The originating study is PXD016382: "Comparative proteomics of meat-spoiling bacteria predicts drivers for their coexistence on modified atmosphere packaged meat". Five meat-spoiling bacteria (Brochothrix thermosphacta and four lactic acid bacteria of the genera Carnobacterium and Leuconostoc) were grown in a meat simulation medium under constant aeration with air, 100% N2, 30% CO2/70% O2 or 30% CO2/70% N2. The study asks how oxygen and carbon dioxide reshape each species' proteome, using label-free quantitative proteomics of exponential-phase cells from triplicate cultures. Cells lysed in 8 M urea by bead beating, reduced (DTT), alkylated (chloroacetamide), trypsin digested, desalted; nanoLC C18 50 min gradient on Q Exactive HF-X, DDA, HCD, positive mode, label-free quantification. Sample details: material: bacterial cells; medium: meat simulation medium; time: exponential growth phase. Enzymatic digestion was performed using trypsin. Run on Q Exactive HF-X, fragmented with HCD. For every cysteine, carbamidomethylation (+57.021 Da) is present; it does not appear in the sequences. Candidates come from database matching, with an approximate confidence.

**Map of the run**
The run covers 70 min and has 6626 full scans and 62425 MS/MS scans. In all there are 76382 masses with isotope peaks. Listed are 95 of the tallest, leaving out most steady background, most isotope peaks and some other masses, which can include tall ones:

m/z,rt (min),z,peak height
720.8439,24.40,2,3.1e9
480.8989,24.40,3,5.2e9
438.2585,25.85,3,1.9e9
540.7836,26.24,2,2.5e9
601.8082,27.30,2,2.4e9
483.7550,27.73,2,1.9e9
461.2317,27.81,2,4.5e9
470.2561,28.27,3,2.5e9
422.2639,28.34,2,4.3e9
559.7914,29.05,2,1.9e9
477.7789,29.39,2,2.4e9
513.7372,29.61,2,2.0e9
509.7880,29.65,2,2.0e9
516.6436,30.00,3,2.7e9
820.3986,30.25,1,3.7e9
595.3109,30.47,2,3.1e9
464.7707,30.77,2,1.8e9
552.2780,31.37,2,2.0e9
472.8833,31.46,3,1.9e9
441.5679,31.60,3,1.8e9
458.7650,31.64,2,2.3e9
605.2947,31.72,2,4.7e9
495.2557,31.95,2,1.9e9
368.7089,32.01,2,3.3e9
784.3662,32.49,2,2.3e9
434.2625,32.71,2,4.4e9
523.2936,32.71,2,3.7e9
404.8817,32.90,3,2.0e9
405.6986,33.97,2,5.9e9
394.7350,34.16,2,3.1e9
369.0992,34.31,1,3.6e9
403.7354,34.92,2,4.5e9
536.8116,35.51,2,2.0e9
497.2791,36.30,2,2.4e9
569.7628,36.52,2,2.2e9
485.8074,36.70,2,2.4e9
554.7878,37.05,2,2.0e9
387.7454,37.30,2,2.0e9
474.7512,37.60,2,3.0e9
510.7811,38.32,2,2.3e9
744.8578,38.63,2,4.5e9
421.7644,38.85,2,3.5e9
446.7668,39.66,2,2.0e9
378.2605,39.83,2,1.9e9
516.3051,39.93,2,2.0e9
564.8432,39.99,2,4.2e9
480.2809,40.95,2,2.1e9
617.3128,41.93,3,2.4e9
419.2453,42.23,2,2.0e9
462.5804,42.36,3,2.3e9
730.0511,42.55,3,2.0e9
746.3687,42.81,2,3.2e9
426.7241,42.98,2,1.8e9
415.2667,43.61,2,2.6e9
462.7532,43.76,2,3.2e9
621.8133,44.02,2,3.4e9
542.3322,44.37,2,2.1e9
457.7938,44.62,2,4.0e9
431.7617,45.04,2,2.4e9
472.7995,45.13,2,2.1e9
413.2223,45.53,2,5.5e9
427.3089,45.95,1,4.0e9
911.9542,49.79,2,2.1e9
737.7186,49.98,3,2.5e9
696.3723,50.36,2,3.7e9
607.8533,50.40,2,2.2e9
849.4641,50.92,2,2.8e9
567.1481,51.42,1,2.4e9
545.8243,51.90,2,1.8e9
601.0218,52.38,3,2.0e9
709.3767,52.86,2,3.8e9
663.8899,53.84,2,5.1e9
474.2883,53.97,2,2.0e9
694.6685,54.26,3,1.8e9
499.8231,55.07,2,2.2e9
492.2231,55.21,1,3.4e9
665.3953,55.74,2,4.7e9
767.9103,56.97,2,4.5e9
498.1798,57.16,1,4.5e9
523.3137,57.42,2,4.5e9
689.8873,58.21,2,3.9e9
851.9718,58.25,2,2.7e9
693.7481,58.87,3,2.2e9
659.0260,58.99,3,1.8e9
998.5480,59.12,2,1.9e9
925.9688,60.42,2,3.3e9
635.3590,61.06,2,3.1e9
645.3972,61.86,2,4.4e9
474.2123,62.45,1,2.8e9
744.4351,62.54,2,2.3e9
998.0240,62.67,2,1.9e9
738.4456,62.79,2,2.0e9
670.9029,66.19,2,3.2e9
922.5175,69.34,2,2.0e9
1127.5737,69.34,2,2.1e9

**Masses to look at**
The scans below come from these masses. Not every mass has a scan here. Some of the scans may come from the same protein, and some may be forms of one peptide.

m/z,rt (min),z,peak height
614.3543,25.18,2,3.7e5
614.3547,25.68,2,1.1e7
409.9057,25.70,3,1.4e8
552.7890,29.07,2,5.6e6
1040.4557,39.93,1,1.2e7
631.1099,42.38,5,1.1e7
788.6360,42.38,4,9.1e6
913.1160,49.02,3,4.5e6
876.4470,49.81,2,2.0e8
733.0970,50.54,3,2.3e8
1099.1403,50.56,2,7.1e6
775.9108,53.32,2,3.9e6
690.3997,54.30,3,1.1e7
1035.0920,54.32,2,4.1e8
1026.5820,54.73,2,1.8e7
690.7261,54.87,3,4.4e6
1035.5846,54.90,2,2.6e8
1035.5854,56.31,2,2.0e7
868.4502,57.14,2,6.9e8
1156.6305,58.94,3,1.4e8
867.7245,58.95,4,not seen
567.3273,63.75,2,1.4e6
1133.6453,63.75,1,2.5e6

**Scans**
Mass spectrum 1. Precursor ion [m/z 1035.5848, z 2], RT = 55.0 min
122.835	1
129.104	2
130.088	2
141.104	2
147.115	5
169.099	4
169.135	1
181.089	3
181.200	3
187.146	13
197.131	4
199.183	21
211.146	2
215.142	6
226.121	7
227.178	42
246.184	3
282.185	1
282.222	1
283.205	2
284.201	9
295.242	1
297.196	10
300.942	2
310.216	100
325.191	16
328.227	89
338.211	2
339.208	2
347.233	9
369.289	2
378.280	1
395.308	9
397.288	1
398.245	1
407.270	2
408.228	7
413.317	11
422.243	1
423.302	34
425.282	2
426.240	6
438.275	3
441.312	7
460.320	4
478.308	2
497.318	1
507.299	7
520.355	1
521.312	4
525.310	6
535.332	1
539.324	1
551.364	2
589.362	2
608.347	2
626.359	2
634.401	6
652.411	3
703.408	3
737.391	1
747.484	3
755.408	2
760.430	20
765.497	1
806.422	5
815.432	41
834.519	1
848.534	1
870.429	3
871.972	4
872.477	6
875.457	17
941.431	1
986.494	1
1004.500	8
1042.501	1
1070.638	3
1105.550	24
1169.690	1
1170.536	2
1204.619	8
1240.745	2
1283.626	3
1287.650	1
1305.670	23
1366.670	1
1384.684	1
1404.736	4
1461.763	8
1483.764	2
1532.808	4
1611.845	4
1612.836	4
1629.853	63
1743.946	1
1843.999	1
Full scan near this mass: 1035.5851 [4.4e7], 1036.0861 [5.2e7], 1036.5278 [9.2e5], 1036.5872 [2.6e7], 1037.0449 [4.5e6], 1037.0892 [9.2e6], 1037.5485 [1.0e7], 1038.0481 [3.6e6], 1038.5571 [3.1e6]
Ion assignments: b3-H2O (310.216), b3 (328.227), y16 (1629.853), b2 (227.178), y16++ (815.432), b4-H2O (423.302), y10 (1105.550), y12 (1305.670), a2 (199.183), y7 (760.430), y8 (875.457), PAGV internal (325.191), IT-CO internal (187.146), a4 (413.317), y3 (347.233), y11 (1204.619), y9 (1004.500), y14 (1461.763), PAG internal (226.121), b4 (441.312), IT internal (215.142), y17++ isotope (872.477), PAGVTV internal (525.310), PAGVT internal (426.240), y1 (147.115), y16-H2O++ (806.422), y17++ (871.972), PA internal (169.099), y16-NH3 (1612.836), y15 (1532.808), y4 (460.320), y16-H2O (1611.845), IT-H2O internal (197.131), y13 (1404.736), y2 (246.184), b8-H2O (747.484), y6 (703.408), PA-CO internal (141.104), y1-NH3 (130.088), IP internal (211.146), y5 (589.362), ITIP internal (425.282), y1-H2O (129.104), IPAG internal (339.208), y12-H2O (1287.650), b9-H2O (848.534), IPA internal (282.185), y9-H2O (986.494), y18 (1843.999), b8 (765.497), b5-H2O (520.355)
Peptide call: IITIPAGVTVTEN(deam)GNEITVK (prob. 99%)
Source protein: Large ribosomal subunit protein uL6 (rplF, A0AAW9K4H2)

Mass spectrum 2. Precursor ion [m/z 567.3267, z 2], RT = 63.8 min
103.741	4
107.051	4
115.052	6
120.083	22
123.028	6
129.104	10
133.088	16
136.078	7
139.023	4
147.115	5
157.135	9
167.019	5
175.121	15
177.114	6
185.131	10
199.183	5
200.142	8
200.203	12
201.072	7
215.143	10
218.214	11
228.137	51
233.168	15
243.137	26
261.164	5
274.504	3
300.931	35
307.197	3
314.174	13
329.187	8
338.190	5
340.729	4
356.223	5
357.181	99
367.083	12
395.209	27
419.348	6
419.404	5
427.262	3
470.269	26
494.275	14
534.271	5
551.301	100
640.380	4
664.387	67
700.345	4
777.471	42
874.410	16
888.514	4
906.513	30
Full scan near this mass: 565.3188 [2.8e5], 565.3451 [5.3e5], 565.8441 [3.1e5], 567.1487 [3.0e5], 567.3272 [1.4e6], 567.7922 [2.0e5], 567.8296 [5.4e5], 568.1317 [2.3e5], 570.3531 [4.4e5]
Ion assignments: y5 (551.301), b3 (357.181), y6 (664.387), b2 (228.137), y7 (777.471), y8 (906.513), y3 (395.209), b4 (470.269), LE internal (243.137), y1 (175.121), y4 (494.275), LE-CO internal (215.143), a2 (200.142), a3 (329.187), imm Y (136.078), b1 (115.052), y2 (338.190), y5-NH3 (534.271), LEL internal (356.223), b6 (640.380)
Peptide call: (carb)-ALELIGVGYR (prob. 90%)
Source protein: Large ribosomal subunit protein uL6 (rplF, A0AAW9K4H2)

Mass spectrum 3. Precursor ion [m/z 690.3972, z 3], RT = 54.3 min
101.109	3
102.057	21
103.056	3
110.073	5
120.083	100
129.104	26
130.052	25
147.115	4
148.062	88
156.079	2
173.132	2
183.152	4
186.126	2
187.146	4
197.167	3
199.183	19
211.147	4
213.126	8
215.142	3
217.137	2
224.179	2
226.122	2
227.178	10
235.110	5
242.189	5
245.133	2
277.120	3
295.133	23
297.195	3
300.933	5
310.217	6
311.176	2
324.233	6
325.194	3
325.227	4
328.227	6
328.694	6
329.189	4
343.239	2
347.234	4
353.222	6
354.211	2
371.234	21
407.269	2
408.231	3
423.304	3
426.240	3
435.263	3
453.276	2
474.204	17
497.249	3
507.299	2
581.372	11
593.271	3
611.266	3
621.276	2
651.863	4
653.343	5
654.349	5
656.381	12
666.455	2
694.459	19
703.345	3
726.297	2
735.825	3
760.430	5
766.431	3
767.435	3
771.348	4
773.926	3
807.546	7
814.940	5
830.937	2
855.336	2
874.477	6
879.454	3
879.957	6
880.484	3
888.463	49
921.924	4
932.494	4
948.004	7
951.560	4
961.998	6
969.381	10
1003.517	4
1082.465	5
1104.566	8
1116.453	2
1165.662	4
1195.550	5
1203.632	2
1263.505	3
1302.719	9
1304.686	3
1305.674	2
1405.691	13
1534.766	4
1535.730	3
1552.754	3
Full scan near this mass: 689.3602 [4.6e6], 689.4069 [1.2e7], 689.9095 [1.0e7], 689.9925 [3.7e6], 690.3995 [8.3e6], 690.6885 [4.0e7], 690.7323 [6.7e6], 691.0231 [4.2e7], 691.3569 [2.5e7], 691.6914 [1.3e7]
Relative to scan 1, this peptide measures about 0.99 Da lighter. Shared peaks include that scan's b2, b3, y1, y3 and y7. Shifted by that mass: scan 1's y8 to 874.477, y9 to 1003.517, y10 to 1104.566, y11 to 1203.632, y12 to 1304.686.
Ion assignments: y1-H2O (129.104), imm E (102.057), a2 (199.183), b2 (227.178), y10 (1104.566), y8 (874.477), b3-H2O (310.217), b3 (328.227), y7 (760.430), y16++ (814.940), y9 (1003.517), y3 (347.234), y1 (147.115), b4-H2O (423.304), imm K (101.109), y12 (1304.686), y11 (1203.632)
Peptide call: IITIPAGVTVTENGNEITVK (prob. 90%)
Source protein: Large ribosomal subunit protein uL6 (rplF, A0AAW9K4H2)
Likely interfering peptide: KIEPILINEDHPFGGDFE [z=3] - y1 (148.062), b2 (242.189), y2 (295.133), b3 (371.234), b5 (581.372), b6 (694.459), b7 (807.546), b10 (1165.662), y11 (1263.505), b11 (1302.719)

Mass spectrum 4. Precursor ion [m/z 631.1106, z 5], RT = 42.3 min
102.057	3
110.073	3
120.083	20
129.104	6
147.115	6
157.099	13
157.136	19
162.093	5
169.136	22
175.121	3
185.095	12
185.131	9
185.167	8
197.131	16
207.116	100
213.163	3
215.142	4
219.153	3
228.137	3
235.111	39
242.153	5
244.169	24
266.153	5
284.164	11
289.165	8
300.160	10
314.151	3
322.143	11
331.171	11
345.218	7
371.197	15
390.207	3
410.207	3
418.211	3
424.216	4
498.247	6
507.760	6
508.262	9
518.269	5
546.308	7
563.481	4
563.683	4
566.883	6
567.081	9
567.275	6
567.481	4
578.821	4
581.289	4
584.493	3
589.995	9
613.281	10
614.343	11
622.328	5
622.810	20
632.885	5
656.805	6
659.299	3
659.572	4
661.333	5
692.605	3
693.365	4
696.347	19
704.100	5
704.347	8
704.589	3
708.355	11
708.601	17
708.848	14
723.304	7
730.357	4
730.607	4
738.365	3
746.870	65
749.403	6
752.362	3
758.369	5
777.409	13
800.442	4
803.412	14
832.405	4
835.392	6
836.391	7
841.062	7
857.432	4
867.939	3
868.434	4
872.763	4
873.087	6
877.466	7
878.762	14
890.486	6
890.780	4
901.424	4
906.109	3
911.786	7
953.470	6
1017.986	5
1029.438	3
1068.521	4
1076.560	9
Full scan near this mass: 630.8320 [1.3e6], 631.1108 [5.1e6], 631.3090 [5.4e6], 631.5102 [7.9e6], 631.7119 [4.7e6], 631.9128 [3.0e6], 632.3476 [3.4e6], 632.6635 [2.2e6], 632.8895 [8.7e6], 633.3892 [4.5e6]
Ion assignments: a2 (207.116), y12++ (746.870), b2 (235.111), PV-CO internal (169.136), imm F (120.083), y10++ (622.810), y11++ (696.347), PV internal (197.131), y13++ (803.412), y22+++ (878.762), SP-CO internal (157.099), SP internal (185.095), b3 (322.143), SPV internal (284.164), y5++ (331.171), y24^5 isotope (567.081), y2 (289.165), VI-CO internal (185.167), y23+++ (911.786), y4 (546.308), y21+++ (841.062), y16++ (953.470), y24^5 (566.883), y12+++ (498.247), y17++ (1017.986), SPV-H2O internal (266.153), y5 (661.333), b5 (518.269), y19+++ (758.369), IT internal (215.142), y14++ isotope (868.434), y18++ (1068.521), imm E (102.057), y14++ (867.939), y3 (418.211), y12-NH3++ (738.365), y1 (175.121), imm H (110.073), VI internal (213.163)
Peptide call: SFSPVITM(ox)HTEGNEITFTRPNDDKENR (prob. 99%)
Source protein: Large ribosomal subunit protein uL6 (rplF, A0AAW9K4H2)
Likely interfering peptide: QNALLSDMDQK [z=2] - y1 (147.115), b3 (314.151), y3 (390.207), y6 (723.304), y7 (836.391)

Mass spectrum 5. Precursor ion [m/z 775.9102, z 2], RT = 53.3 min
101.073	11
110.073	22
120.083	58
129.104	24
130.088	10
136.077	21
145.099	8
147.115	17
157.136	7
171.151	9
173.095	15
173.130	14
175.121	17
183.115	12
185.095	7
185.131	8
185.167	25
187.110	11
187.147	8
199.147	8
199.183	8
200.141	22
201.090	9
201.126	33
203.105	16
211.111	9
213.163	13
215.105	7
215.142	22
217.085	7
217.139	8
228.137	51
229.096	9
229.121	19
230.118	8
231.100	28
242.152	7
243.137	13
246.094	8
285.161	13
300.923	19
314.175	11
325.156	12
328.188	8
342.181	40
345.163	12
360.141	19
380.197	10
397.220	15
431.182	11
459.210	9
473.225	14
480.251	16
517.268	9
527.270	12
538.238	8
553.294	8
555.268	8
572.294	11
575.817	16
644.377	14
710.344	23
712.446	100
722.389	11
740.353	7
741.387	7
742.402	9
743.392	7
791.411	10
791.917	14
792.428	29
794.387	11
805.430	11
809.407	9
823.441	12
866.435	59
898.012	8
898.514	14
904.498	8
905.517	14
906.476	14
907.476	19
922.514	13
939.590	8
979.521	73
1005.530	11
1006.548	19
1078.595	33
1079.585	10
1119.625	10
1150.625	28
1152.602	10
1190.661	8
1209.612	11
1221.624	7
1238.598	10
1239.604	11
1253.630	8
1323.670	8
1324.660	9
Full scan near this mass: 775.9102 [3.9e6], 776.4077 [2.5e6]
Ion assignments: y9 (979.521), y8 (866.435), imm F (120.083), b2 (228.137), b3 (342.181), y10 (1078.595), y1-H2O (129.104), y6 (710.344), a2 (200.141), NNM internal (360.141), y1 (147.115), y4 (480.251), b4 (473.225), NMV internal (345.163), b3-NH3 (325.156), b5 (572.294), y7-H2O (791.411), y1-NH3 (130.088), b2-NH3 (211.111), NNMV internal (459.210), b7 (742.402), y7 (809.407), b5-NH3 (555.268), y12 (1323.670)
Peptide call: LNNMVIGVTEGFEK (prob. 99%)
Source protein: Large ribosomal subunit protein uL6 (rplF, A0AAW9K4H2)

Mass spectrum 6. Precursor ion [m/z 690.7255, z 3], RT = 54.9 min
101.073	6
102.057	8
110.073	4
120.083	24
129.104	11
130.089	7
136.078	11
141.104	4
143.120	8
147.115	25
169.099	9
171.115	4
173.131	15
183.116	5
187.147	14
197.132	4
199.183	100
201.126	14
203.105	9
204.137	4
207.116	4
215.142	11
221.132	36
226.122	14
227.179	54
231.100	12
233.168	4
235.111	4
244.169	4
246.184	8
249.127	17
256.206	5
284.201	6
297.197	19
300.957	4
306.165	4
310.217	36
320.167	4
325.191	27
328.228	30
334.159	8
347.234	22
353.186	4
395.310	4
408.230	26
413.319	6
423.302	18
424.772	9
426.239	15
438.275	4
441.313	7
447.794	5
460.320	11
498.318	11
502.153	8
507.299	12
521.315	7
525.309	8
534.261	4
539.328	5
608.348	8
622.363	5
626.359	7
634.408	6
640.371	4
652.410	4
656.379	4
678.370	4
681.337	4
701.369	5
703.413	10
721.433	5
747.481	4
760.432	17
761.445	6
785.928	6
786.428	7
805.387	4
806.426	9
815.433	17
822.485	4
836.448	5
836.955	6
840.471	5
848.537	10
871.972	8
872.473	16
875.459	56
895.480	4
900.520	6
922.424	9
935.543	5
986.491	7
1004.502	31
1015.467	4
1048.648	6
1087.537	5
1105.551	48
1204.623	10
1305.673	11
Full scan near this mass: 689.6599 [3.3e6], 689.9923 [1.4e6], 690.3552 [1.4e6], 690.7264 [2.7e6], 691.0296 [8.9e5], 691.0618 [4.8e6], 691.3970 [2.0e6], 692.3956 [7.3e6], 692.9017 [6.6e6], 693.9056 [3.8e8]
Same neutral mass as scan 1, at another charge and at about the same time. The peaks in common include scan 1's y7, y8, y9, y10, y11, y12, y16++ and y17++.
Ion assignments: a2 (199.183), y8 (875.459), b2 (227.179), y10 (1105.551), b3-H2O (310.217), y9 (1004.502), b3 (328.228), PAGV internal (325.191), y1 (147.115), y3 (347.234), b4-H2O (423.302), y7 (760.432), y16++ (815.433), y17++ isotope (872.473), VT-CO internal (173.131), PAGVT internal (426.239), VT internal (201.126), PAG internal (226.122), IT-CO internal (187.147), TE internal (231.100), y12 (1305.673), y4 (460.320), IT internal (215.142), y1-H2O (129.104), y6 (703.413), y11 (1204.623), b9-H2O (848.537), PA internal (169.099), TE-CO internal (203.105), y16-H2O++ (806.426), y2 (246.184), PAGVTV internal (525.309), y17++ (871.972), imm E (102.057), y1-NH3 (130.089), b4 (441.313), y9-H2O (986.491), b11-H2O (1048.648), a4 (413.319), VT-H2O internal (183.116), y10-H2O (1087.537), IT-H2O internal (197.132), b8-H2O (747.481), PA-CO internal (141.104)
Peptide call: IITIPAGVTVTEN(deam)GNEITVK (prob. 99%)
Source protein: Large ribosomal subunit protein uL6 (rplF, A0AAW9K4H2)

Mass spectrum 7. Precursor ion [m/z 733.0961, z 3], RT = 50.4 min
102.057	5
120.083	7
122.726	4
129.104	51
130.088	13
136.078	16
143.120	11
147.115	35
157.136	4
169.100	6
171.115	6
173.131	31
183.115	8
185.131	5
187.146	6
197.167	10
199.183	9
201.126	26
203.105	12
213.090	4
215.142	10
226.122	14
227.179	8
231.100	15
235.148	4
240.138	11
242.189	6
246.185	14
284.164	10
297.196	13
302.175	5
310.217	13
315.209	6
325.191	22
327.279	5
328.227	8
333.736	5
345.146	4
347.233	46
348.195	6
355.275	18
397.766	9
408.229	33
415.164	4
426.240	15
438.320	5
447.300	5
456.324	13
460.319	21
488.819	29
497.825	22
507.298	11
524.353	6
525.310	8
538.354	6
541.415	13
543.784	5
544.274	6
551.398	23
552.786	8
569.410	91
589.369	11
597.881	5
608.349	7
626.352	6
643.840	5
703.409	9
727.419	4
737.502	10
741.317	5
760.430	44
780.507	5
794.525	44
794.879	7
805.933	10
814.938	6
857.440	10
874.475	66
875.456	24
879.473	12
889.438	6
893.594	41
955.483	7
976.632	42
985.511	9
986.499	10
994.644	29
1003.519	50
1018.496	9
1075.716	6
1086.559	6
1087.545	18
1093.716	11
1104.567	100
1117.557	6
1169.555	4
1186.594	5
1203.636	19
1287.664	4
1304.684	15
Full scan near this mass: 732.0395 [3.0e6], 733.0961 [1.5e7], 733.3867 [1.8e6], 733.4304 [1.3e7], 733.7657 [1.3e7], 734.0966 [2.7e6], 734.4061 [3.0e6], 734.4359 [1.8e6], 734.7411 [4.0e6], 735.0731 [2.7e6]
Against scan 3, this peptide measures about 128.10 Da heavier. Recurring here: scan 3's y3, y7, y8, y9, y10, y11, y12 and y16++. Shifted by that mass: that scan's b2 to 355.275 (b3 here), b3 to 456.324 (b4 here).
Ion assignments: y10 (1104.567), b5 (569.410), y8 (874.475), y1-H2O (129.104), y9 (1003.519), y3 (347.233), y7 (760.430), b8 (794.525), b10-H2O (976.632), b9 (893.594), y1 (147.115), VT-CO internal (173.131), b10 (994.644), b10-H2O++ (488.819), VT internal (201.126), b5-H2O (551.398), PAGV internal (325.191), b10++ (497.825), y4 (460.319), y11 (1203.636), y10-NH3 (1087.545), b3 (355.275), TE internal (231.100), y12 (1304.684), PAGVT internal (426.240), PAG internal (226.122), y2 (246.185), y1-NH3 (130.088), IIT-H2O internal (310.217), a5 (541.415), b4 (456.324), TE-CO internal (203.105), b12-NH3++ (589.369), b11 (1093.716), TVT-H2O internal (284.164), y9-NH3 (986.499), y8-NH3 (857.440), IT internal (215.142), y16-H2O++ (805.933), b7 (737.502), y6 (703.409), II-CO internal (199.183), y9-H2O (985.511), b8++ (397.766), y10++ (552.786), VT-H2O internal (183.115), IIT internal (328.227), II internal (227.179), PAGVTV internal (525.310), IT-CO internal (187.146), b2 (242.189), y10-NH3++ (544.274), y10-H2O (1086.559), y16++ (814.938), b11-H2O++ (538.354), PA internal (169.100), y12-H2O++ (643.840), a3 (327.279), imm E (102.057), b12++ (597.881), y10-H2O++ (543.784), TVT internal (302.175), b9++ (447.300), b6++ (333.736), precursor-NH3+++ (727.419), y12-NH3 (1287.664), TEN internal (345.146), TE-H2O internal (213.090), ENGN internal (415.164)
Peptide call: KIITIPAGVTVTENGNEITVK (prob. 99%)
Source protein: Large ribosomal subunit protein uL6 (rplF, A0AAW9K4H2)

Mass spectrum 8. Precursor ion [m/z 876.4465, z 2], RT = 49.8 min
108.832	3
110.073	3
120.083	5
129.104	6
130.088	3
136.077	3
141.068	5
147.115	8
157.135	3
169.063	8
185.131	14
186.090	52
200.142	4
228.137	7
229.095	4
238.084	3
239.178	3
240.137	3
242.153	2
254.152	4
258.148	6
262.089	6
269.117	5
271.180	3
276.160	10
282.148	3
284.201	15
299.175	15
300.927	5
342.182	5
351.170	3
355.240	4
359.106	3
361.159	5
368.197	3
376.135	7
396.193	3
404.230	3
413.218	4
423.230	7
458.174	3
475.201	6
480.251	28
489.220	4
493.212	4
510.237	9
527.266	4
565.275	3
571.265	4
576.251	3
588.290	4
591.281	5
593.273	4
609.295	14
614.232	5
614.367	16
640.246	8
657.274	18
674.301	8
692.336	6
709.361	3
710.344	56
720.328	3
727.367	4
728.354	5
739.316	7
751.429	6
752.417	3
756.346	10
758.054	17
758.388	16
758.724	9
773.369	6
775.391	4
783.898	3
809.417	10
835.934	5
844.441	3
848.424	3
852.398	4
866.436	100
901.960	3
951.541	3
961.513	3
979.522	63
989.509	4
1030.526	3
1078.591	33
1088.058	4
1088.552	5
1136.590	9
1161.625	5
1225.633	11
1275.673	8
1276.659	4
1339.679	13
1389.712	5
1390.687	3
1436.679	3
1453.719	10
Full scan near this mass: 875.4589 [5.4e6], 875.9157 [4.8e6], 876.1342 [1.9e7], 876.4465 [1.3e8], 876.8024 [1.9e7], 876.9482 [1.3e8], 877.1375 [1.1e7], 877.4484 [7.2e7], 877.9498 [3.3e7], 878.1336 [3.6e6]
Relative to scan 5, this peptide measures about 201.07 Da heavier. Recurring here: that scan's y1, y4, y6, y7, y8, y9 and y10. Shifted by that mass: that scan's b4 to 674.301 (b6 here), b5 to 773.369 (b7 here).
Ion assignments: y8 (866.436), y9 (979.522), y6 (710.344), b2 (186.090), y10 (1078.591), y4 (480.251), b6-NH3 (657.274), b3 (299.175), y5 (609.295), y12 (1339.679), y11 (1225.633), y7 (809.417), y13 (1453.719), b7-NH3 (756.346), y2 (276.160), b5-NH3 (510.237), y1 (147.115), b6 (674.301), b2-NH3 (169.063), y12-CH4SO (1275.673), NNM(ox) internal (376.135), NL internal (228.137), y3 (423.230), y1-H2O (129.104), y2-H2O (258.148), y6-H2O (692.336), NNM(ox)V internal (475.201), NM(ox) internal (262.089), b7 (773.369), imm F (120.083), y11-CH4SO (1161.625), y13-CH4SO (1389.712), NLN internal (342.182), y5-H2O (591.281), NM(ox)V internal (361.159), y13++ (727.367), b5 (527.266), LNNM(ox) internal (489.220), b4 (413.218), NL-CO internal (200.142), NN internal (229.095), y14-NH3++ (775.391), y13-NH3 (1436.679), b4-NH3 (396.193), b3-NH3 (282.148), precursor-CH4SO++ (844.441), y9-H2O (961.513), y8-H2O (848.424), y1-NH3 (130.088), y14++ (783.898), a3 (271.180)
Peptide call: ANLNNM(ox)VIGVTEGFEK (prob. 99%)
Source protein: Large ribosomal subunit protein uL6 (rplF, A0AAW9K4H2)
Likely interfering peptide: LAVAPNGSISYVNETSASLHPITQR [z=3] - b2 (185.131), b3 (284.201), b4 (355.240), y3 (404.230), y5 (614.367), y6 (751.429)

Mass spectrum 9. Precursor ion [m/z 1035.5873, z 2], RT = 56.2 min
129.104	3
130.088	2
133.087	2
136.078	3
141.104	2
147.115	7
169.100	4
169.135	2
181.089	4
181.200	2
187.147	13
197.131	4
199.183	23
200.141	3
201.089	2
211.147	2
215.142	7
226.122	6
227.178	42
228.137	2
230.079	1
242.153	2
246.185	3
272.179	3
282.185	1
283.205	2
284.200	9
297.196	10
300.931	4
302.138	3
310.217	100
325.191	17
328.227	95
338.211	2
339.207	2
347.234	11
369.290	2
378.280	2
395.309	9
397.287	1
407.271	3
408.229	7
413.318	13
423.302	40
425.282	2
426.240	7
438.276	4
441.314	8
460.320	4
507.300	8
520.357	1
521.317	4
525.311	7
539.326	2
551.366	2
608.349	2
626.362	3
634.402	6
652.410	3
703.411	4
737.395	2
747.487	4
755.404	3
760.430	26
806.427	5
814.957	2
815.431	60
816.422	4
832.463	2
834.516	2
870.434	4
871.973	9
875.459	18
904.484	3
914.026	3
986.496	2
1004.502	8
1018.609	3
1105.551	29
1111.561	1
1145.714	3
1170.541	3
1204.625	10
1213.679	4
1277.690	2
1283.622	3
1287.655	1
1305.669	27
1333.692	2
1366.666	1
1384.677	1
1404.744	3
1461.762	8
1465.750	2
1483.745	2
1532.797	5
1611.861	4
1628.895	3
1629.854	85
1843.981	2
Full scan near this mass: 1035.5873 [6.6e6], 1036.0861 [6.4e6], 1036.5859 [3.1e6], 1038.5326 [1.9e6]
The same precursor as scan 1. The peaks in common include scan 1's y12, y13, y14, y15, y16, y16++, y17++ and y18.
Ion assignments: b3-H2O (310.217), b3 (328.227), y16 (1629.854), y16++ (815.431), b2 (227.178), b4-H2O (423.302), y10 (1105.551), y12 (1305.669), y7 (760.430), a2 (199.183), y8 (875.459), PAGV internal (325.191), IT-CO internal (187.147), a4 (413.318), y3 (347.234), y11 (1204.625), y17++ (871.973), y14 (1461.762), y9 (1004.502), b4 (441.314), PAGVTV internal (525.311), PAGVT internal (426.240), IT internal (215.142), y1 (147.115), PAG internal (226.122), y16-H2O++ (806.427), y15 (1532.797), PA internal (169.100), y6 (703.411), IT-H2O internal (197.131), b8-H2O (747.487), y4 (460.320), y1-H2O (129.104), y2 (246.185), y13 (1404.744), IPAG internal (339.207), y1-NH3 (130.088), PA-CO internal (141.104), y18 (1843.981), AGV internal (228.137), IP internal (211.147), ITIP internal (425.282), y9-H2O (986.496), b5-H2O (520.357), IPA internal (282.185), y12-H2O (1287.655)
Peptide call: IITIPAGVTVTEN(deam)GNEITVK (prob. 99%)
Source protein: Large ribosomal subunit protein uL6 (rplF, A0AAW9K4H2)

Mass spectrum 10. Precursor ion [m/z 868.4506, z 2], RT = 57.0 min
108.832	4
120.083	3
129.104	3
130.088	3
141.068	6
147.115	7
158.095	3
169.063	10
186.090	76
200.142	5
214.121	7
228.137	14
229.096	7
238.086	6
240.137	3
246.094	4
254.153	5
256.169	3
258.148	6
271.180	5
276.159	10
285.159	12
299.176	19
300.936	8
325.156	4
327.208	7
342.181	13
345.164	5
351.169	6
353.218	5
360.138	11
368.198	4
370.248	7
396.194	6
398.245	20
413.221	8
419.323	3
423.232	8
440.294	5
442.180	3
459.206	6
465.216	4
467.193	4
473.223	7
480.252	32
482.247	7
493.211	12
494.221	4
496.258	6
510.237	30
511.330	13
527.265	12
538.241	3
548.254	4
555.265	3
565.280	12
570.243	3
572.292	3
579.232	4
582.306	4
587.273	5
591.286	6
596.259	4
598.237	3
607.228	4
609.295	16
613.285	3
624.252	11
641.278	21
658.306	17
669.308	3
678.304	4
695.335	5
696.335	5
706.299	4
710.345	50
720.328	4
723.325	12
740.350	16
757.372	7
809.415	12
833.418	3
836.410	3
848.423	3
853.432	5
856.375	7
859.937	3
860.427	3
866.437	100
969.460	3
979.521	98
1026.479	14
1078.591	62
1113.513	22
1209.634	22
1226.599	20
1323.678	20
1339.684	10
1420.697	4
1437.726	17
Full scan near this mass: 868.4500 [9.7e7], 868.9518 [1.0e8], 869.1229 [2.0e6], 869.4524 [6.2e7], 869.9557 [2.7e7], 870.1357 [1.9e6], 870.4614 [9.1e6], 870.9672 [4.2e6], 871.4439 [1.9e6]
Relative to scan 8, this peptide measures about 15.99 Da lighter. Recurring here: that scan's y3, y4, y5, y6, y7, y8, y9 and y10. Shifted by that mass: scan 8's b6 to 658.306, b7 to 757.372, y11 to 1209.634, y12 to 1323.678, y13 to 1437.726.
Ion assignments: y8 (866.437), y9 (979.521), b2 (186.090), y10 (1078.591), y6 (710.345), y4 (480.252), b5-NH3 (510.237), y11 (1209.634), b6-NH3 (641.278), y12 (1323.678), b3 (299.176), b6 (658.306), y13 (1437.726), b7-NH3 (740.350), y5 (609.295), NL internal (228.137), NLN internal (342.181), b5 (527.265), y7 (809.415), NNM internal (360.138), b2-NH3 (169.063), y2 (276.159), b4 (413.221), y3 (423.232), NN internal (229.096), b7 (757.372), LNNM internal (473.223), y1 (147.115), NNMV internal (459.206), y5-H2O (591.286), y2-H2O (258.148), b4-NH3 (396.194), NMV internal (345.164), b8-NH3 (853.432), NL-CO internal (200.142), a3 (271.180), NM internal (246.094), y13-NH3 (1420.697), y1-H2O (129.104), y8-H2O (848.423), imm F (120.083), a2 (158.095), precursor-NH3++ (859.937), y1-NH3 (130.088)
Peptide call: ANLNNMVIGVTEGFEK (prob. 99%)
Source protein: Large ribosomal subunit protein uL6 (rplF, A0AAW9K4H2)
Likely interfering peptide: AAAALILSGLCAEGYTR [z=2] - b3 (214.121), b4 (285.159), b5 (398.245), y4 (496.258), b6 (511.330), y7 (856.375), y8 (969.460), y9 (1026.479), y10 (1113.513), y11 (1226.599), y12 (1339.684)

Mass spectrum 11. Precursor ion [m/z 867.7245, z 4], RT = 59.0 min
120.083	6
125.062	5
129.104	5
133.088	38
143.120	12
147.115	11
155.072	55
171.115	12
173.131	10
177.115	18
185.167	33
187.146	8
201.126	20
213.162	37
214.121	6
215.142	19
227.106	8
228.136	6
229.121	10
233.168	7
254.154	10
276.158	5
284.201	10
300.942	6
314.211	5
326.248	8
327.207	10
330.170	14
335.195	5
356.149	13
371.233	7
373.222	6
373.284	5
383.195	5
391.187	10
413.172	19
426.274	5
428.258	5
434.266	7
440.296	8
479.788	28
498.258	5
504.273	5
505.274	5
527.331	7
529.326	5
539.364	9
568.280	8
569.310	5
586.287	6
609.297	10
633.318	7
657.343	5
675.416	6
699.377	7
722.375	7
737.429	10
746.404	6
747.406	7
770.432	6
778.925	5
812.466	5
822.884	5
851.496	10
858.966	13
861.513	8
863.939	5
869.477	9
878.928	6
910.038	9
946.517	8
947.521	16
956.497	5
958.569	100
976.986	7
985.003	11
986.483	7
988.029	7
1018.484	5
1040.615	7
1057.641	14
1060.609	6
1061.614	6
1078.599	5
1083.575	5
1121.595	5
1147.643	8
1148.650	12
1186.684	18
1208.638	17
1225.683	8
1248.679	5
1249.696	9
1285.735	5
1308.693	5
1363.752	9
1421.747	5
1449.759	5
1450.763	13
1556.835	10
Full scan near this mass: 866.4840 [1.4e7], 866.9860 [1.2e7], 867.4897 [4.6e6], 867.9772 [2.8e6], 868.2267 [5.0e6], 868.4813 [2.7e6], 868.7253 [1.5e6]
Ion assignments: y9 (958.569), b2 (213.162), a2 (185.167), y9++ (479.788), PEEG internal (413.172), y11 (1186.684), y18-H2O++ (947.521), TVE internal (330.170), y10 (1057.641), PEE internal (356.149), b18++ (985.003), y1 (147.115), VLN internal (327.207), b14 (1556.835), b5 (539.364), y3++ (187.146), b4 (440.296), b3 (326.248), y8 (861.513), y10-NH3 (1040.615), GITV internal (371.233), PSNTSV internal (586.287), imm F (120.083), y1-H2O (129.104), y3 (373.284), y10++ (529.326), b17++ (956.497), b14++ (778.925), VLNV internal (426.274)
Peptide call: LVLNVGYSHPVEFTPEEGITVEVPSNTSVIIK (prob. 90%)
Source protein: Large ribosomal subunit protein uL6 (rplF, A0AAW9K4H2)
Likely interfering peptide: TLVNVSDSMIAGIVTSK [z=2] - b2 (215.142), b3 (314.211), y3 (335.195), b4 (428.258), y4 (434.266), y7 (675.416), y11 (1121.595), y12 (1208.638), y14 (1421.747)

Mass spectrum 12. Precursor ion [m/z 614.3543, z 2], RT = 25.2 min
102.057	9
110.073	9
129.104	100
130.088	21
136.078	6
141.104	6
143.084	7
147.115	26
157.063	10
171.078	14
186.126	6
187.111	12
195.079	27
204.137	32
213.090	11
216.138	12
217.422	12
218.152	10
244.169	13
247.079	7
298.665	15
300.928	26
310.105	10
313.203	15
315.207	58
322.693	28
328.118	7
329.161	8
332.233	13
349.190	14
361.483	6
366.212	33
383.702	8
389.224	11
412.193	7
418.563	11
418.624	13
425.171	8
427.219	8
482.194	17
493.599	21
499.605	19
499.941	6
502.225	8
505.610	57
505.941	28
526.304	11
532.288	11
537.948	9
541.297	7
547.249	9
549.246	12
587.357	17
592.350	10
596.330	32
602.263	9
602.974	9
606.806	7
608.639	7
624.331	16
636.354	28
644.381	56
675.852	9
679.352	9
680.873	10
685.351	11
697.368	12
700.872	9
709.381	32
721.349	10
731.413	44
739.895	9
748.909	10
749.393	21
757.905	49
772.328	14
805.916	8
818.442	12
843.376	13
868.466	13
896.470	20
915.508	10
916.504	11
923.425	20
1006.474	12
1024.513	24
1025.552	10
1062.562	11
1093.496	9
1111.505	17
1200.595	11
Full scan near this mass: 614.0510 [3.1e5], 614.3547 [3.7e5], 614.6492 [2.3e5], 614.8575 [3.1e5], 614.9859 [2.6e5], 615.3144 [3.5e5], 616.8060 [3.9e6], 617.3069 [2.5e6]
Ion assignments: a2 (129.104), y3-NH3 (315.207), y2 (204.137), b6 (636.354), y1 (147.115), y1-NH3 (130.088), b8 (896.470), b3 (313.203), YKG internal (349.190), y3 (332.233), y7 (818.442), y2-NH3 (187.111), y8 isotope (916.504), PYK internal (389.224), b10-H2O++ (532.288), y5 (592.350), y8 (915.508), imm E (102.057), b10++ (541.297), imm Y (136.078), y2-H2O (186.126)
Peptide call: GVRPPEPYKGK (prob. 99%)
Source protein: Large ribosomal subunit protein uL6 (rplF, A0AAW9K4H2)

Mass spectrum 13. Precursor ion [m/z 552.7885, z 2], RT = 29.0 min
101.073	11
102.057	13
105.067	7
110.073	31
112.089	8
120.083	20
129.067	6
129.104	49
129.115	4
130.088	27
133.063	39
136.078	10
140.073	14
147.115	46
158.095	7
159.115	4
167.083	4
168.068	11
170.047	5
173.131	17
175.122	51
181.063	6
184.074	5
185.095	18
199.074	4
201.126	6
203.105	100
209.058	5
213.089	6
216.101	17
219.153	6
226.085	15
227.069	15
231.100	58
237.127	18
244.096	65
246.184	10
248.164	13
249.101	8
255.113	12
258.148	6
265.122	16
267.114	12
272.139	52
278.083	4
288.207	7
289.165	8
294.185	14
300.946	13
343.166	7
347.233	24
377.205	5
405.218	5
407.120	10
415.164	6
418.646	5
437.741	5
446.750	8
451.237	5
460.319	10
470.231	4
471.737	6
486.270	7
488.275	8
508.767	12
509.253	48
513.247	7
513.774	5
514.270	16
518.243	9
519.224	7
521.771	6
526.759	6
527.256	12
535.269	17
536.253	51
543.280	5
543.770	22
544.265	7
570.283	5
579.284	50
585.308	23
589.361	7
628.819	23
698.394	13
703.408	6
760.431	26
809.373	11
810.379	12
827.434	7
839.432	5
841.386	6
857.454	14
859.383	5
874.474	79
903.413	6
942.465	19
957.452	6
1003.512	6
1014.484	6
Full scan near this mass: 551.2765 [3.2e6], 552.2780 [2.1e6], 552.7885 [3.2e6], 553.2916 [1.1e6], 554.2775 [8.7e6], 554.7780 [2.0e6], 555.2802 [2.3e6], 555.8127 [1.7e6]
Compared with scan 3, this peptide measures about 964.61 Da lighter. Shared peaks include scan 3's y1, y3, y7, y8 and y9.
Ion assignments: a2 (203.105), y8 (874.474), b2 (231.100), y1-H2O (129.104), y1 (147.115), y1-NH3 (130.088), y7 (760.431), y3 (347.233), y8-NH3 (857.454), imm E (102.057), y4 (460.319), y2 (246.184), y5 (589.361), ENGN internal (415.164), b2-H2O (213.089), y9 (1003.512), y6 (703.408), b8-H2O (841.386), y8++ (437.741), b8 (859.383)
Peptide call: TENGNEITVK (prob. 99%)
Source protein: Large ribosomal subunit protein uL6 (rplF, A0AAW9K4H2)

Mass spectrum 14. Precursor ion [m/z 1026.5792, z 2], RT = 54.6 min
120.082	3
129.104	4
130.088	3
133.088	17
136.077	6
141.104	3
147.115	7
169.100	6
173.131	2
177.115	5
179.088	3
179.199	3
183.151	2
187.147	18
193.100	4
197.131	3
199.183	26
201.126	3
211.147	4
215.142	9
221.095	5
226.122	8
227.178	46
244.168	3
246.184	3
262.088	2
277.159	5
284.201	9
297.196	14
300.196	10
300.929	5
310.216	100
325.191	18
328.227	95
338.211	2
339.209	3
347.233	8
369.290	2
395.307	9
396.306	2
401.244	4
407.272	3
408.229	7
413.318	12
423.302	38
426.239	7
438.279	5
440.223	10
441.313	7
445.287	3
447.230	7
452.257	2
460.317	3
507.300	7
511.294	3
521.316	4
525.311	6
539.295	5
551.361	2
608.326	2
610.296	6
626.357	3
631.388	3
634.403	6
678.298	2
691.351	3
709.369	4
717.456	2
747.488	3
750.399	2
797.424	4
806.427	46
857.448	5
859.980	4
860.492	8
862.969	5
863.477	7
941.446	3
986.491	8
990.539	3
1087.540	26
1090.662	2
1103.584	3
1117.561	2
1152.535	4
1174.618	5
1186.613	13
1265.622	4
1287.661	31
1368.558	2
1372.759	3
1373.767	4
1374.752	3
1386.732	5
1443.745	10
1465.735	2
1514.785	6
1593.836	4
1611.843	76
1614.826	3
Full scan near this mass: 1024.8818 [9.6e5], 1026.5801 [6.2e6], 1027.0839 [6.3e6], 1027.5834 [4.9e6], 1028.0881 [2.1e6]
Ion assignments: b3-H2O (310.216), b3 (328.227), y16 (1611.843), b2 (227.178), y16++ (806.427), b4-H2O (423.302), y12 (1287.661), a2 (199.183), y10 (1087.540), IT-CO internal (187.147), PAGV internal (325.191), y11 (1186.613), a4 (413.318), VTV internal (300.196), y14 (1443.745), IT internal (215.142), y9 (986.491), PAG internal (226.122), y3 (347.233), y1 (147.115), PAGVT internal (426.239), b4 (441.313), y17++ isotope (863.477), PAGVTV internal (525.311), PA internal (169.100), y15 (1514.785), y17++ (862.969), y13 (1386.732), y8 (857.448), y1-H2O (129.104), y16-H2O++ (797.424), IP internal (211.147), y16-H2O (1593.836), VTVT internal (401.244), b8-H2O (747.488), y4 (460.317), IT-H2O internal (197.131), VT internal (201.126), y1-NH3 (130.088), PA-CO internal (141.104), IPAG internal (339.209), y2 (246.184), VT-CO internal (173.131), IP-CO internal (183.151)
Peptide call: IITIPAGVTVTEN(-nh3)GNEITVK (prob. 35%); else IITIPAGVTVTENGN(-nh3)EITVK (prob. 35%)
Source protein: Large ribosomal subunit protein uL6 (rplF, A0AAW9K4H2), if the peptide is right

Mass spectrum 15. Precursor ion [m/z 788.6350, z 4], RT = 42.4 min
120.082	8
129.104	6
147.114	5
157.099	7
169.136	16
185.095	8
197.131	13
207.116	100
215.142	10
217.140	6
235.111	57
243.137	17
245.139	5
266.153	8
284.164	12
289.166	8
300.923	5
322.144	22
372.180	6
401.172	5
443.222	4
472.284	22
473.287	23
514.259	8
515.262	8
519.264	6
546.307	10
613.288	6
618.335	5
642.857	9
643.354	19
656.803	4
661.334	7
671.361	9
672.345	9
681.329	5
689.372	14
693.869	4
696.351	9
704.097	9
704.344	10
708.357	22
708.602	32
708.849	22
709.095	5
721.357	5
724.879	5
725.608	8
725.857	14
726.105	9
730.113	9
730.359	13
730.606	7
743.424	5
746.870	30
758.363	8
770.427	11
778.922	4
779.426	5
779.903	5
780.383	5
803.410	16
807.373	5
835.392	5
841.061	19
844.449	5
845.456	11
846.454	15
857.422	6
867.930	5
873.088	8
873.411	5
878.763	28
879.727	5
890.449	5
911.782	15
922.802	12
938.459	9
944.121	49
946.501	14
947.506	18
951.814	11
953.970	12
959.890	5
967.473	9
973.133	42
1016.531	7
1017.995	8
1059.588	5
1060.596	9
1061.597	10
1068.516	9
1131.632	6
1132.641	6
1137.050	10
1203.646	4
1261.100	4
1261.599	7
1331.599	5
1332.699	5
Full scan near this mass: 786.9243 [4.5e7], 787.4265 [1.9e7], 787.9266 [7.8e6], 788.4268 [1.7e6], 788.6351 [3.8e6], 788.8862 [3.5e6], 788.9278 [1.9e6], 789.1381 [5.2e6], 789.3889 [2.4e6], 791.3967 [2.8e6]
Same neutral mass as scan 4, in a different charge state and at about the same time. The peaks in common include scan 4's y13++, y14++, y17++, y18++, y19+++, y21+++, y22+++ and y23+++.
Ion assignments: a2 (207.116), b2 (235.111), y24+++ (944.121), y25+++ (973.133), y12++ (746.870), y22+++ (878.763), b3 (322.144), y21+++ (841.061), y13++ (803.410), y23+++ (911.782), y25++++ isotope (730.359), SPV internal (284.164), y19++ (1137.050), y4 (546.307), y18++ (1068.516), y25++++ (730.113), y11++ (696.351), imm F (120.082), y17++ (1017.995), SPV-H2O internal (266.153), y19+++ (758.363), y2 (289.166), y21++ isotope (1261.599), y25++++ 2nd isotope (730.606), y5 (661.334), y14++ (867.930), y20+++ (807.373), y21++ (1261.100)
Peptide call: SFSPVITM(ox)HTEGNEITFTRPNDDKENR (prob. 99%)
Source protein: Large ribosomal subunit protein uL6 (rplF, A0AAW9K4H2)

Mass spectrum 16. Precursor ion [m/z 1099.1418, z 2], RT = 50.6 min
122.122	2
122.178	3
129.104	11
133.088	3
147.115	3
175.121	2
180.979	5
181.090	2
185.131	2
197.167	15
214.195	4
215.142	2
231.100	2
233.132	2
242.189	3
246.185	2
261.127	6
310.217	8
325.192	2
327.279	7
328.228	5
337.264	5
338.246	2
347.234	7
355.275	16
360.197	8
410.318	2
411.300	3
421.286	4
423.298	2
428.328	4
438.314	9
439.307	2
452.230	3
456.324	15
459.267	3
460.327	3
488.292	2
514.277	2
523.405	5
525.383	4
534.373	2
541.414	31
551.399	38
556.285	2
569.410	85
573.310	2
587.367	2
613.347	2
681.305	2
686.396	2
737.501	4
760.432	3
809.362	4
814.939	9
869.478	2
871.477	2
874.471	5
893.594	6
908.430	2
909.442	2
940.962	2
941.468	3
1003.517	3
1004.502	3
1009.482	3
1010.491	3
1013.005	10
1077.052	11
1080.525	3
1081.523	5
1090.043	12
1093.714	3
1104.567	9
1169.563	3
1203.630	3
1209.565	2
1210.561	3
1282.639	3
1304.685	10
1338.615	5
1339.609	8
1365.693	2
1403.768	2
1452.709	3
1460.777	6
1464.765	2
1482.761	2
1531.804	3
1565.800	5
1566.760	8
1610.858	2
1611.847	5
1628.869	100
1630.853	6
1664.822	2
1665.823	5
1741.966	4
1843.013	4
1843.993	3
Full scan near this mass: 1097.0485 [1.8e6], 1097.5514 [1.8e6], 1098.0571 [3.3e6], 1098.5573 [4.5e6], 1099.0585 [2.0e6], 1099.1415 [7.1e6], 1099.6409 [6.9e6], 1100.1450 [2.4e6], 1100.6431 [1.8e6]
Same neutral mass as scan 7, at another charge and at about the same time. The peaks in common include scan 7's y3, y7, y8, y9, y10, y11, y12 and y16++.
Ion assignments: y16 (1628.869), b5 (569.410), b5-H2O (551.399), a5 (541.414), b3 (355.275), b4 (456.324), y1-H2O (129.104), y12 (1304.685), y10 (1104.567), y16++ (814.939), b4-H2O (438.314), IIT-H2O internal (310.217), y3 (347.234), a3 (327.279), y14 (1460.777), b9 (893.594), y16-NH3 (1611.847), IIT internal (328.228), b3-H2O (337.264), y8 (874.471), y18 (1843.013), a4 (428.328), a2 (214.195), y17 (1741.966), b7 (737.501), b2 (242.189), y1 (147.115), y9 (1003.517), b11 (1093.714), y7 (760.432), y15 (1531.804), y11 (1203.630), y17++ (871.477), PAGV internal (325.192), y16-H2O (1610.858), y13 (1403.768), y2 (246.185), b17++ (869.478), IT internal (215.142), b3-NH3 (338.246), TE internal (231.100)
Peptide call: KIITIPAGVTVTENGNEITVK (prob. 99%)
Source protein: Large ribosomal subunit protein uL6 (rplF, A0AAW9K4H2)

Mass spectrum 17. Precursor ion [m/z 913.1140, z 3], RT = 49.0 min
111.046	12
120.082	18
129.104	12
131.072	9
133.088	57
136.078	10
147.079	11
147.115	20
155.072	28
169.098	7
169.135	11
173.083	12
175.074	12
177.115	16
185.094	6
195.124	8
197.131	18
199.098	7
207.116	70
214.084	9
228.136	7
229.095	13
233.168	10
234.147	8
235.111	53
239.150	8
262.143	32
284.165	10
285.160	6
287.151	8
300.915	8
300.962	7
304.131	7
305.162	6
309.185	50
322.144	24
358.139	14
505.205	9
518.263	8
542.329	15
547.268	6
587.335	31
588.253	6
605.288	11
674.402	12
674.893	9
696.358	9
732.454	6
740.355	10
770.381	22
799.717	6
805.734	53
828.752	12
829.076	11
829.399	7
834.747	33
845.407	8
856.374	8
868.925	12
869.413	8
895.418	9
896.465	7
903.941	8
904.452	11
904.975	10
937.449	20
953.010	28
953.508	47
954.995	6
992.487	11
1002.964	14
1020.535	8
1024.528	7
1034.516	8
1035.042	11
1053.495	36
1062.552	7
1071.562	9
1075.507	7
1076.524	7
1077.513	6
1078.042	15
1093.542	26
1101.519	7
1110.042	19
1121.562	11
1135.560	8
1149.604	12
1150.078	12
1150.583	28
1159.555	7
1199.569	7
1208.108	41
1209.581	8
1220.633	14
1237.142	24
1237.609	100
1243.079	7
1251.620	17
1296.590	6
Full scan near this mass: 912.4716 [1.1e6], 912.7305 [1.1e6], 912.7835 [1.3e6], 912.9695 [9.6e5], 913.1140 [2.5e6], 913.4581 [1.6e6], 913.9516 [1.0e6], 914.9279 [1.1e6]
Ion assignments: a2 (207.116), b2 (235.111), y21+++ (805.734), y21++ (1208.108), y18++ (1053.495), y22+++ (834.747), y2 (262.143), y20-H2O++ (1150.583), y9 (1093.542), b3 (322.144), y1 (147.115), y16++ (937.449), y19++ (1110.042), imm F (120.082), y22++ (1251.620), y17++ (1002.964), y15++ (868.925), y1-H2O (129.104), y8 (992.487), SPV internal (284.165), y7 (845.407), b5 (518.263), b3-H2O (304.131), y21-NH3++ (1199.569), y19-NH3++ (1101.519), y20++ (1159.555), y22-NH3++ (1243.079), y9-NH3 (1076.524), y9-H2O (1075.507), y5 (588.253), y9++ (547.268)
Peptide call: SFSPVITMHTEGNEITFTRPNDDK via the M+1 peak (prob. 99%)
Source protein: Large ribosomal subunit protein uL6 (rplF, A0AAW9K4H2)

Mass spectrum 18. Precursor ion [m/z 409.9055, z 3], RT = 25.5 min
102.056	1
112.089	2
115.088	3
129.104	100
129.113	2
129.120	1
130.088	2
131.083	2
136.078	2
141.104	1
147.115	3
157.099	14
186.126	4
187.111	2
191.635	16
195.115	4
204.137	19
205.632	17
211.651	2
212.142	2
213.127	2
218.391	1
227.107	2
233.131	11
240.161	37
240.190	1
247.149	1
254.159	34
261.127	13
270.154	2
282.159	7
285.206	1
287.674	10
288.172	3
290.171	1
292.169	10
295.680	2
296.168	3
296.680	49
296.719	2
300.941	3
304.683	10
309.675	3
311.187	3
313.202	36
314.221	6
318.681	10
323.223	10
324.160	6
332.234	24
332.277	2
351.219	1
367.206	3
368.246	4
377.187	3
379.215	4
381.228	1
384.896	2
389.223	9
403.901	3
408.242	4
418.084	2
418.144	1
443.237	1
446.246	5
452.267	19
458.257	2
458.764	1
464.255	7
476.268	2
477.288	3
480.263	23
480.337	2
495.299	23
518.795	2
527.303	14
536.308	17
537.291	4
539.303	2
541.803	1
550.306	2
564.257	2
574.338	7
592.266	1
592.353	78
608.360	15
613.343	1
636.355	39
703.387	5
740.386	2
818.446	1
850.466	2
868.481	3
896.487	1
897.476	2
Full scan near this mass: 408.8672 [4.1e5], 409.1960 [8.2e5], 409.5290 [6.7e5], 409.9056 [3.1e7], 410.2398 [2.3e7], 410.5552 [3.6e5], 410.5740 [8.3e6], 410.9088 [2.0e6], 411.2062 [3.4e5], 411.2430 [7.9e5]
The same neutral mass as scan 12, at another charge and at about the same time. Recurring here: scan 12's b3, b6, y1, y2, y3, y5 and y7.
Ion assignments: a2 (129.104), y5 (592.353), y5++ (296.680), b6 (636.355), b3 (313.202), b5++ (254.159), y3 (332.234), RPPE internal (480.263), y4 (495.299), y2 (204.137), y9++ (536.308), b4++ (205.632), a6 (608.360), b2 (157.099), y9-H2O++ (527.303), PY internal (261.127), PY-CO internal (233.131), b6++ (318.681), YK internal (292.169), PYK internal (389.223), y3-H2O (314.221), PPE internal (324.160), PYKG internal (446.246), y6-H2O (703.387), y2-H2O (186.126), PP internal (195.115), y1 (147.115), y4-H2O (477.288), precursor-H2O+++ (403.901), b6-H2O++ (309.675), b7++ (367.206), PE internal (227.107), imm R-NH3 (112.089), y1-NH3 (130.088), y8++ (458.257), imm Y (136.078), y2-NH3 (187.111), imm E (102.056), y7 (818.446), a3 (285.206), RPP internal (351.219)
Peptide call: GVRPPEPYKGK (prob. 99%)
Source protein: Large ribosomal subunit protein uL6 (rplF, A0AAW9K4H2)

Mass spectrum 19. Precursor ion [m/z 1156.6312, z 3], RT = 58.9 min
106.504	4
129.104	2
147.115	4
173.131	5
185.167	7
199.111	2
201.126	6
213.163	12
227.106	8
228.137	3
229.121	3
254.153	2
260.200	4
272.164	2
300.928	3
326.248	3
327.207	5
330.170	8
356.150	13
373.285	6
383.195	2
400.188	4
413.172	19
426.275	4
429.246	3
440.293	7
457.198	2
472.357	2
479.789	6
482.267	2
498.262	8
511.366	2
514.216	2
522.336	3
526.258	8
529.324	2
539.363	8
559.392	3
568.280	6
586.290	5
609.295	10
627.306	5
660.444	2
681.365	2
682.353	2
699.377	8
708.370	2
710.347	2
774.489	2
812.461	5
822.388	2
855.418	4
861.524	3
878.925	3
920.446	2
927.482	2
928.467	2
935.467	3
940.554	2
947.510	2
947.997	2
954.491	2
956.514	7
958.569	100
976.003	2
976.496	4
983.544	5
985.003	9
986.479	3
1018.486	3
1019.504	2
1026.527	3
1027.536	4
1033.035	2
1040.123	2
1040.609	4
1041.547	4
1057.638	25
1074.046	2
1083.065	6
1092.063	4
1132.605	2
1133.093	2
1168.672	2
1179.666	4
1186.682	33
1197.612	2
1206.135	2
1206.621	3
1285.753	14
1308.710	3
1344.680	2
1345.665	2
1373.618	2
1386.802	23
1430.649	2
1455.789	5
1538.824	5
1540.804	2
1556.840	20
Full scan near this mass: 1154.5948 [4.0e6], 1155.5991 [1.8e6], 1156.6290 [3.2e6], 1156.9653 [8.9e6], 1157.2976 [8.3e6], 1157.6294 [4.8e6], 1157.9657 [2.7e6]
Same neutral mass as scan 11, at another charge and at about the same time. Shared peaks include scan 11's b18++, y1, y3, y9, y9++, y10, y10++ and y11.
Ion assignments: y9 (958.569), y11 (1186.682), y10 (1057.638), y13 (1386.802), b14 (1556.840), PEEG internal (413.172), y12 (1285.753), PEE internal (356.150), b2 (213.163), b18++ (985.003), PEEGI internal (526.258), b5 (539.363), PE internal (227.106), TVE internal (330.170), a2 (185.167), b4 (440.293), b20-H2O++ (1083.065), y3 (373.285), y9++ (479.789), TV internal (201.126), b14-H2O (1538.824), PEEGIT internal (627.306), PSNTSV internal (586.290), b13 (1455.789), VLN internal (327.207), b9 (983.544), TV-CO internal (173.131), b11 (1179.666), y2 (260.200), y1 (147.115), VLNV internal (426.275), y10-NH3 (1040.609), b20++ (1092.063), PSNT internal (400.188), b18-NH3++ (976.496), b19++ (1041.547), b5-NH3 (522.336), VE internal (229.121), LN internal (228.137), b12 (1308.710), y5 (559.392), b3 (326.248), GIT-H2O internal (254.153), y11-H2O (1168.672), TP internal (199.111), y4 (472.357), y9-H2O (940.554), a5 (511.366), y10++ (529.324), b21-NH3++ (1133.093), GIT internal (272.164), b19-NH3++ (1033.035), b18-H2O++ (976.003), b21-H2O++ (1132.605), b22-NH3++ (1197.612), y6 (660.444), TPEE internal (457.198), b22++ (1206.135), y7 (774.489), y1-H2O (129.104)
Peptide call: LVLNVGYSHPVEFTPEEGITVEVPSNTSVIIK (prob. 99%)
Source protein: Large ribosomal subunit protein uL6 (rplF, A0AAW9K4H2)

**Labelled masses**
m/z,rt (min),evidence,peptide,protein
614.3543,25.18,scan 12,GVRPPEPYKGK,rplF
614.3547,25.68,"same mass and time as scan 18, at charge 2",GVRPPEPYKGK,rplF
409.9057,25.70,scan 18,GVRPPEPYKGK,rplF
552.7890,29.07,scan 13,TENGNEITVK,rplF
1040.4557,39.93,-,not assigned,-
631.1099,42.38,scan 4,SFSPVITM(ox)HTEGNEITFTRPNDDKENR,rplF
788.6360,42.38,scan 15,SFSPVITM(ox)HTEGNEITFTRPNDDKENR,rplF
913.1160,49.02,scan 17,SFSPVITMHTEGNEITFTRPNDDK via the M+1 peak,rplF
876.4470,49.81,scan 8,ANLNNM(ox)VIGVTEGFEK,rplF
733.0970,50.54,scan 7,KIITIPAGVTVTENGNEITVK,rplF
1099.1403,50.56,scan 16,KIITIPAGVTVTENGNEITVK,rplF
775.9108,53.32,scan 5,LNNMVIGVTEGFEK,rplF
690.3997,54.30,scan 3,IITIPAGVTVTENGNEITVK,rplF
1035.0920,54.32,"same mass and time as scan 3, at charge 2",IITIPAGVTVTENGNEITVK,rplF
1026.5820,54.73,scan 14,IITIPAGVTVTEN(-nh3)GNEITVK (only a guess),"rplF, if the peptide is right"
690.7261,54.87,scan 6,IITIPAGVTVTEN(deam)GNEITVK,rplF
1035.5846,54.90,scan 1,IITIPAGVTVTEN(deam)GNEITVK,rplF
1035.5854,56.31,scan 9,IITIPAGVTVTEN(deam)GNEITVK,rplF
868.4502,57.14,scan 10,ANLNNMVIGVTEGFEK,rplF
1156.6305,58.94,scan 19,LVLNVGYSHPVEFTPEEGITVEVPSNTSVIIK,rplF
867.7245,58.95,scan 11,LVLNVGYSHPVEFTPEEGITVEVPSNTSVIIK,rplF
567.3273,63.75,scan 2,(carb)-ALELIGVGYR,rplF
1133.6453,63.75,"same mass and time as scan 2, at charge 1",(carb)-ALELIGVGYR,rplF

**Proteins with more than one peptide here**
- Scans 1, 2, 3, 4, 5, 6, 7, 8, 9, 10, 11, 12, 13, 15, 16, 17, 18 and 19: 10 peptides of Large ribosomal subunit protein uL6 (rplF, A0AAW9K4H2). These scans cover residues 7-27, 36-62, 70-95, 103-134 and 150-160 of its 178 residues. Scan 14 may belong here too.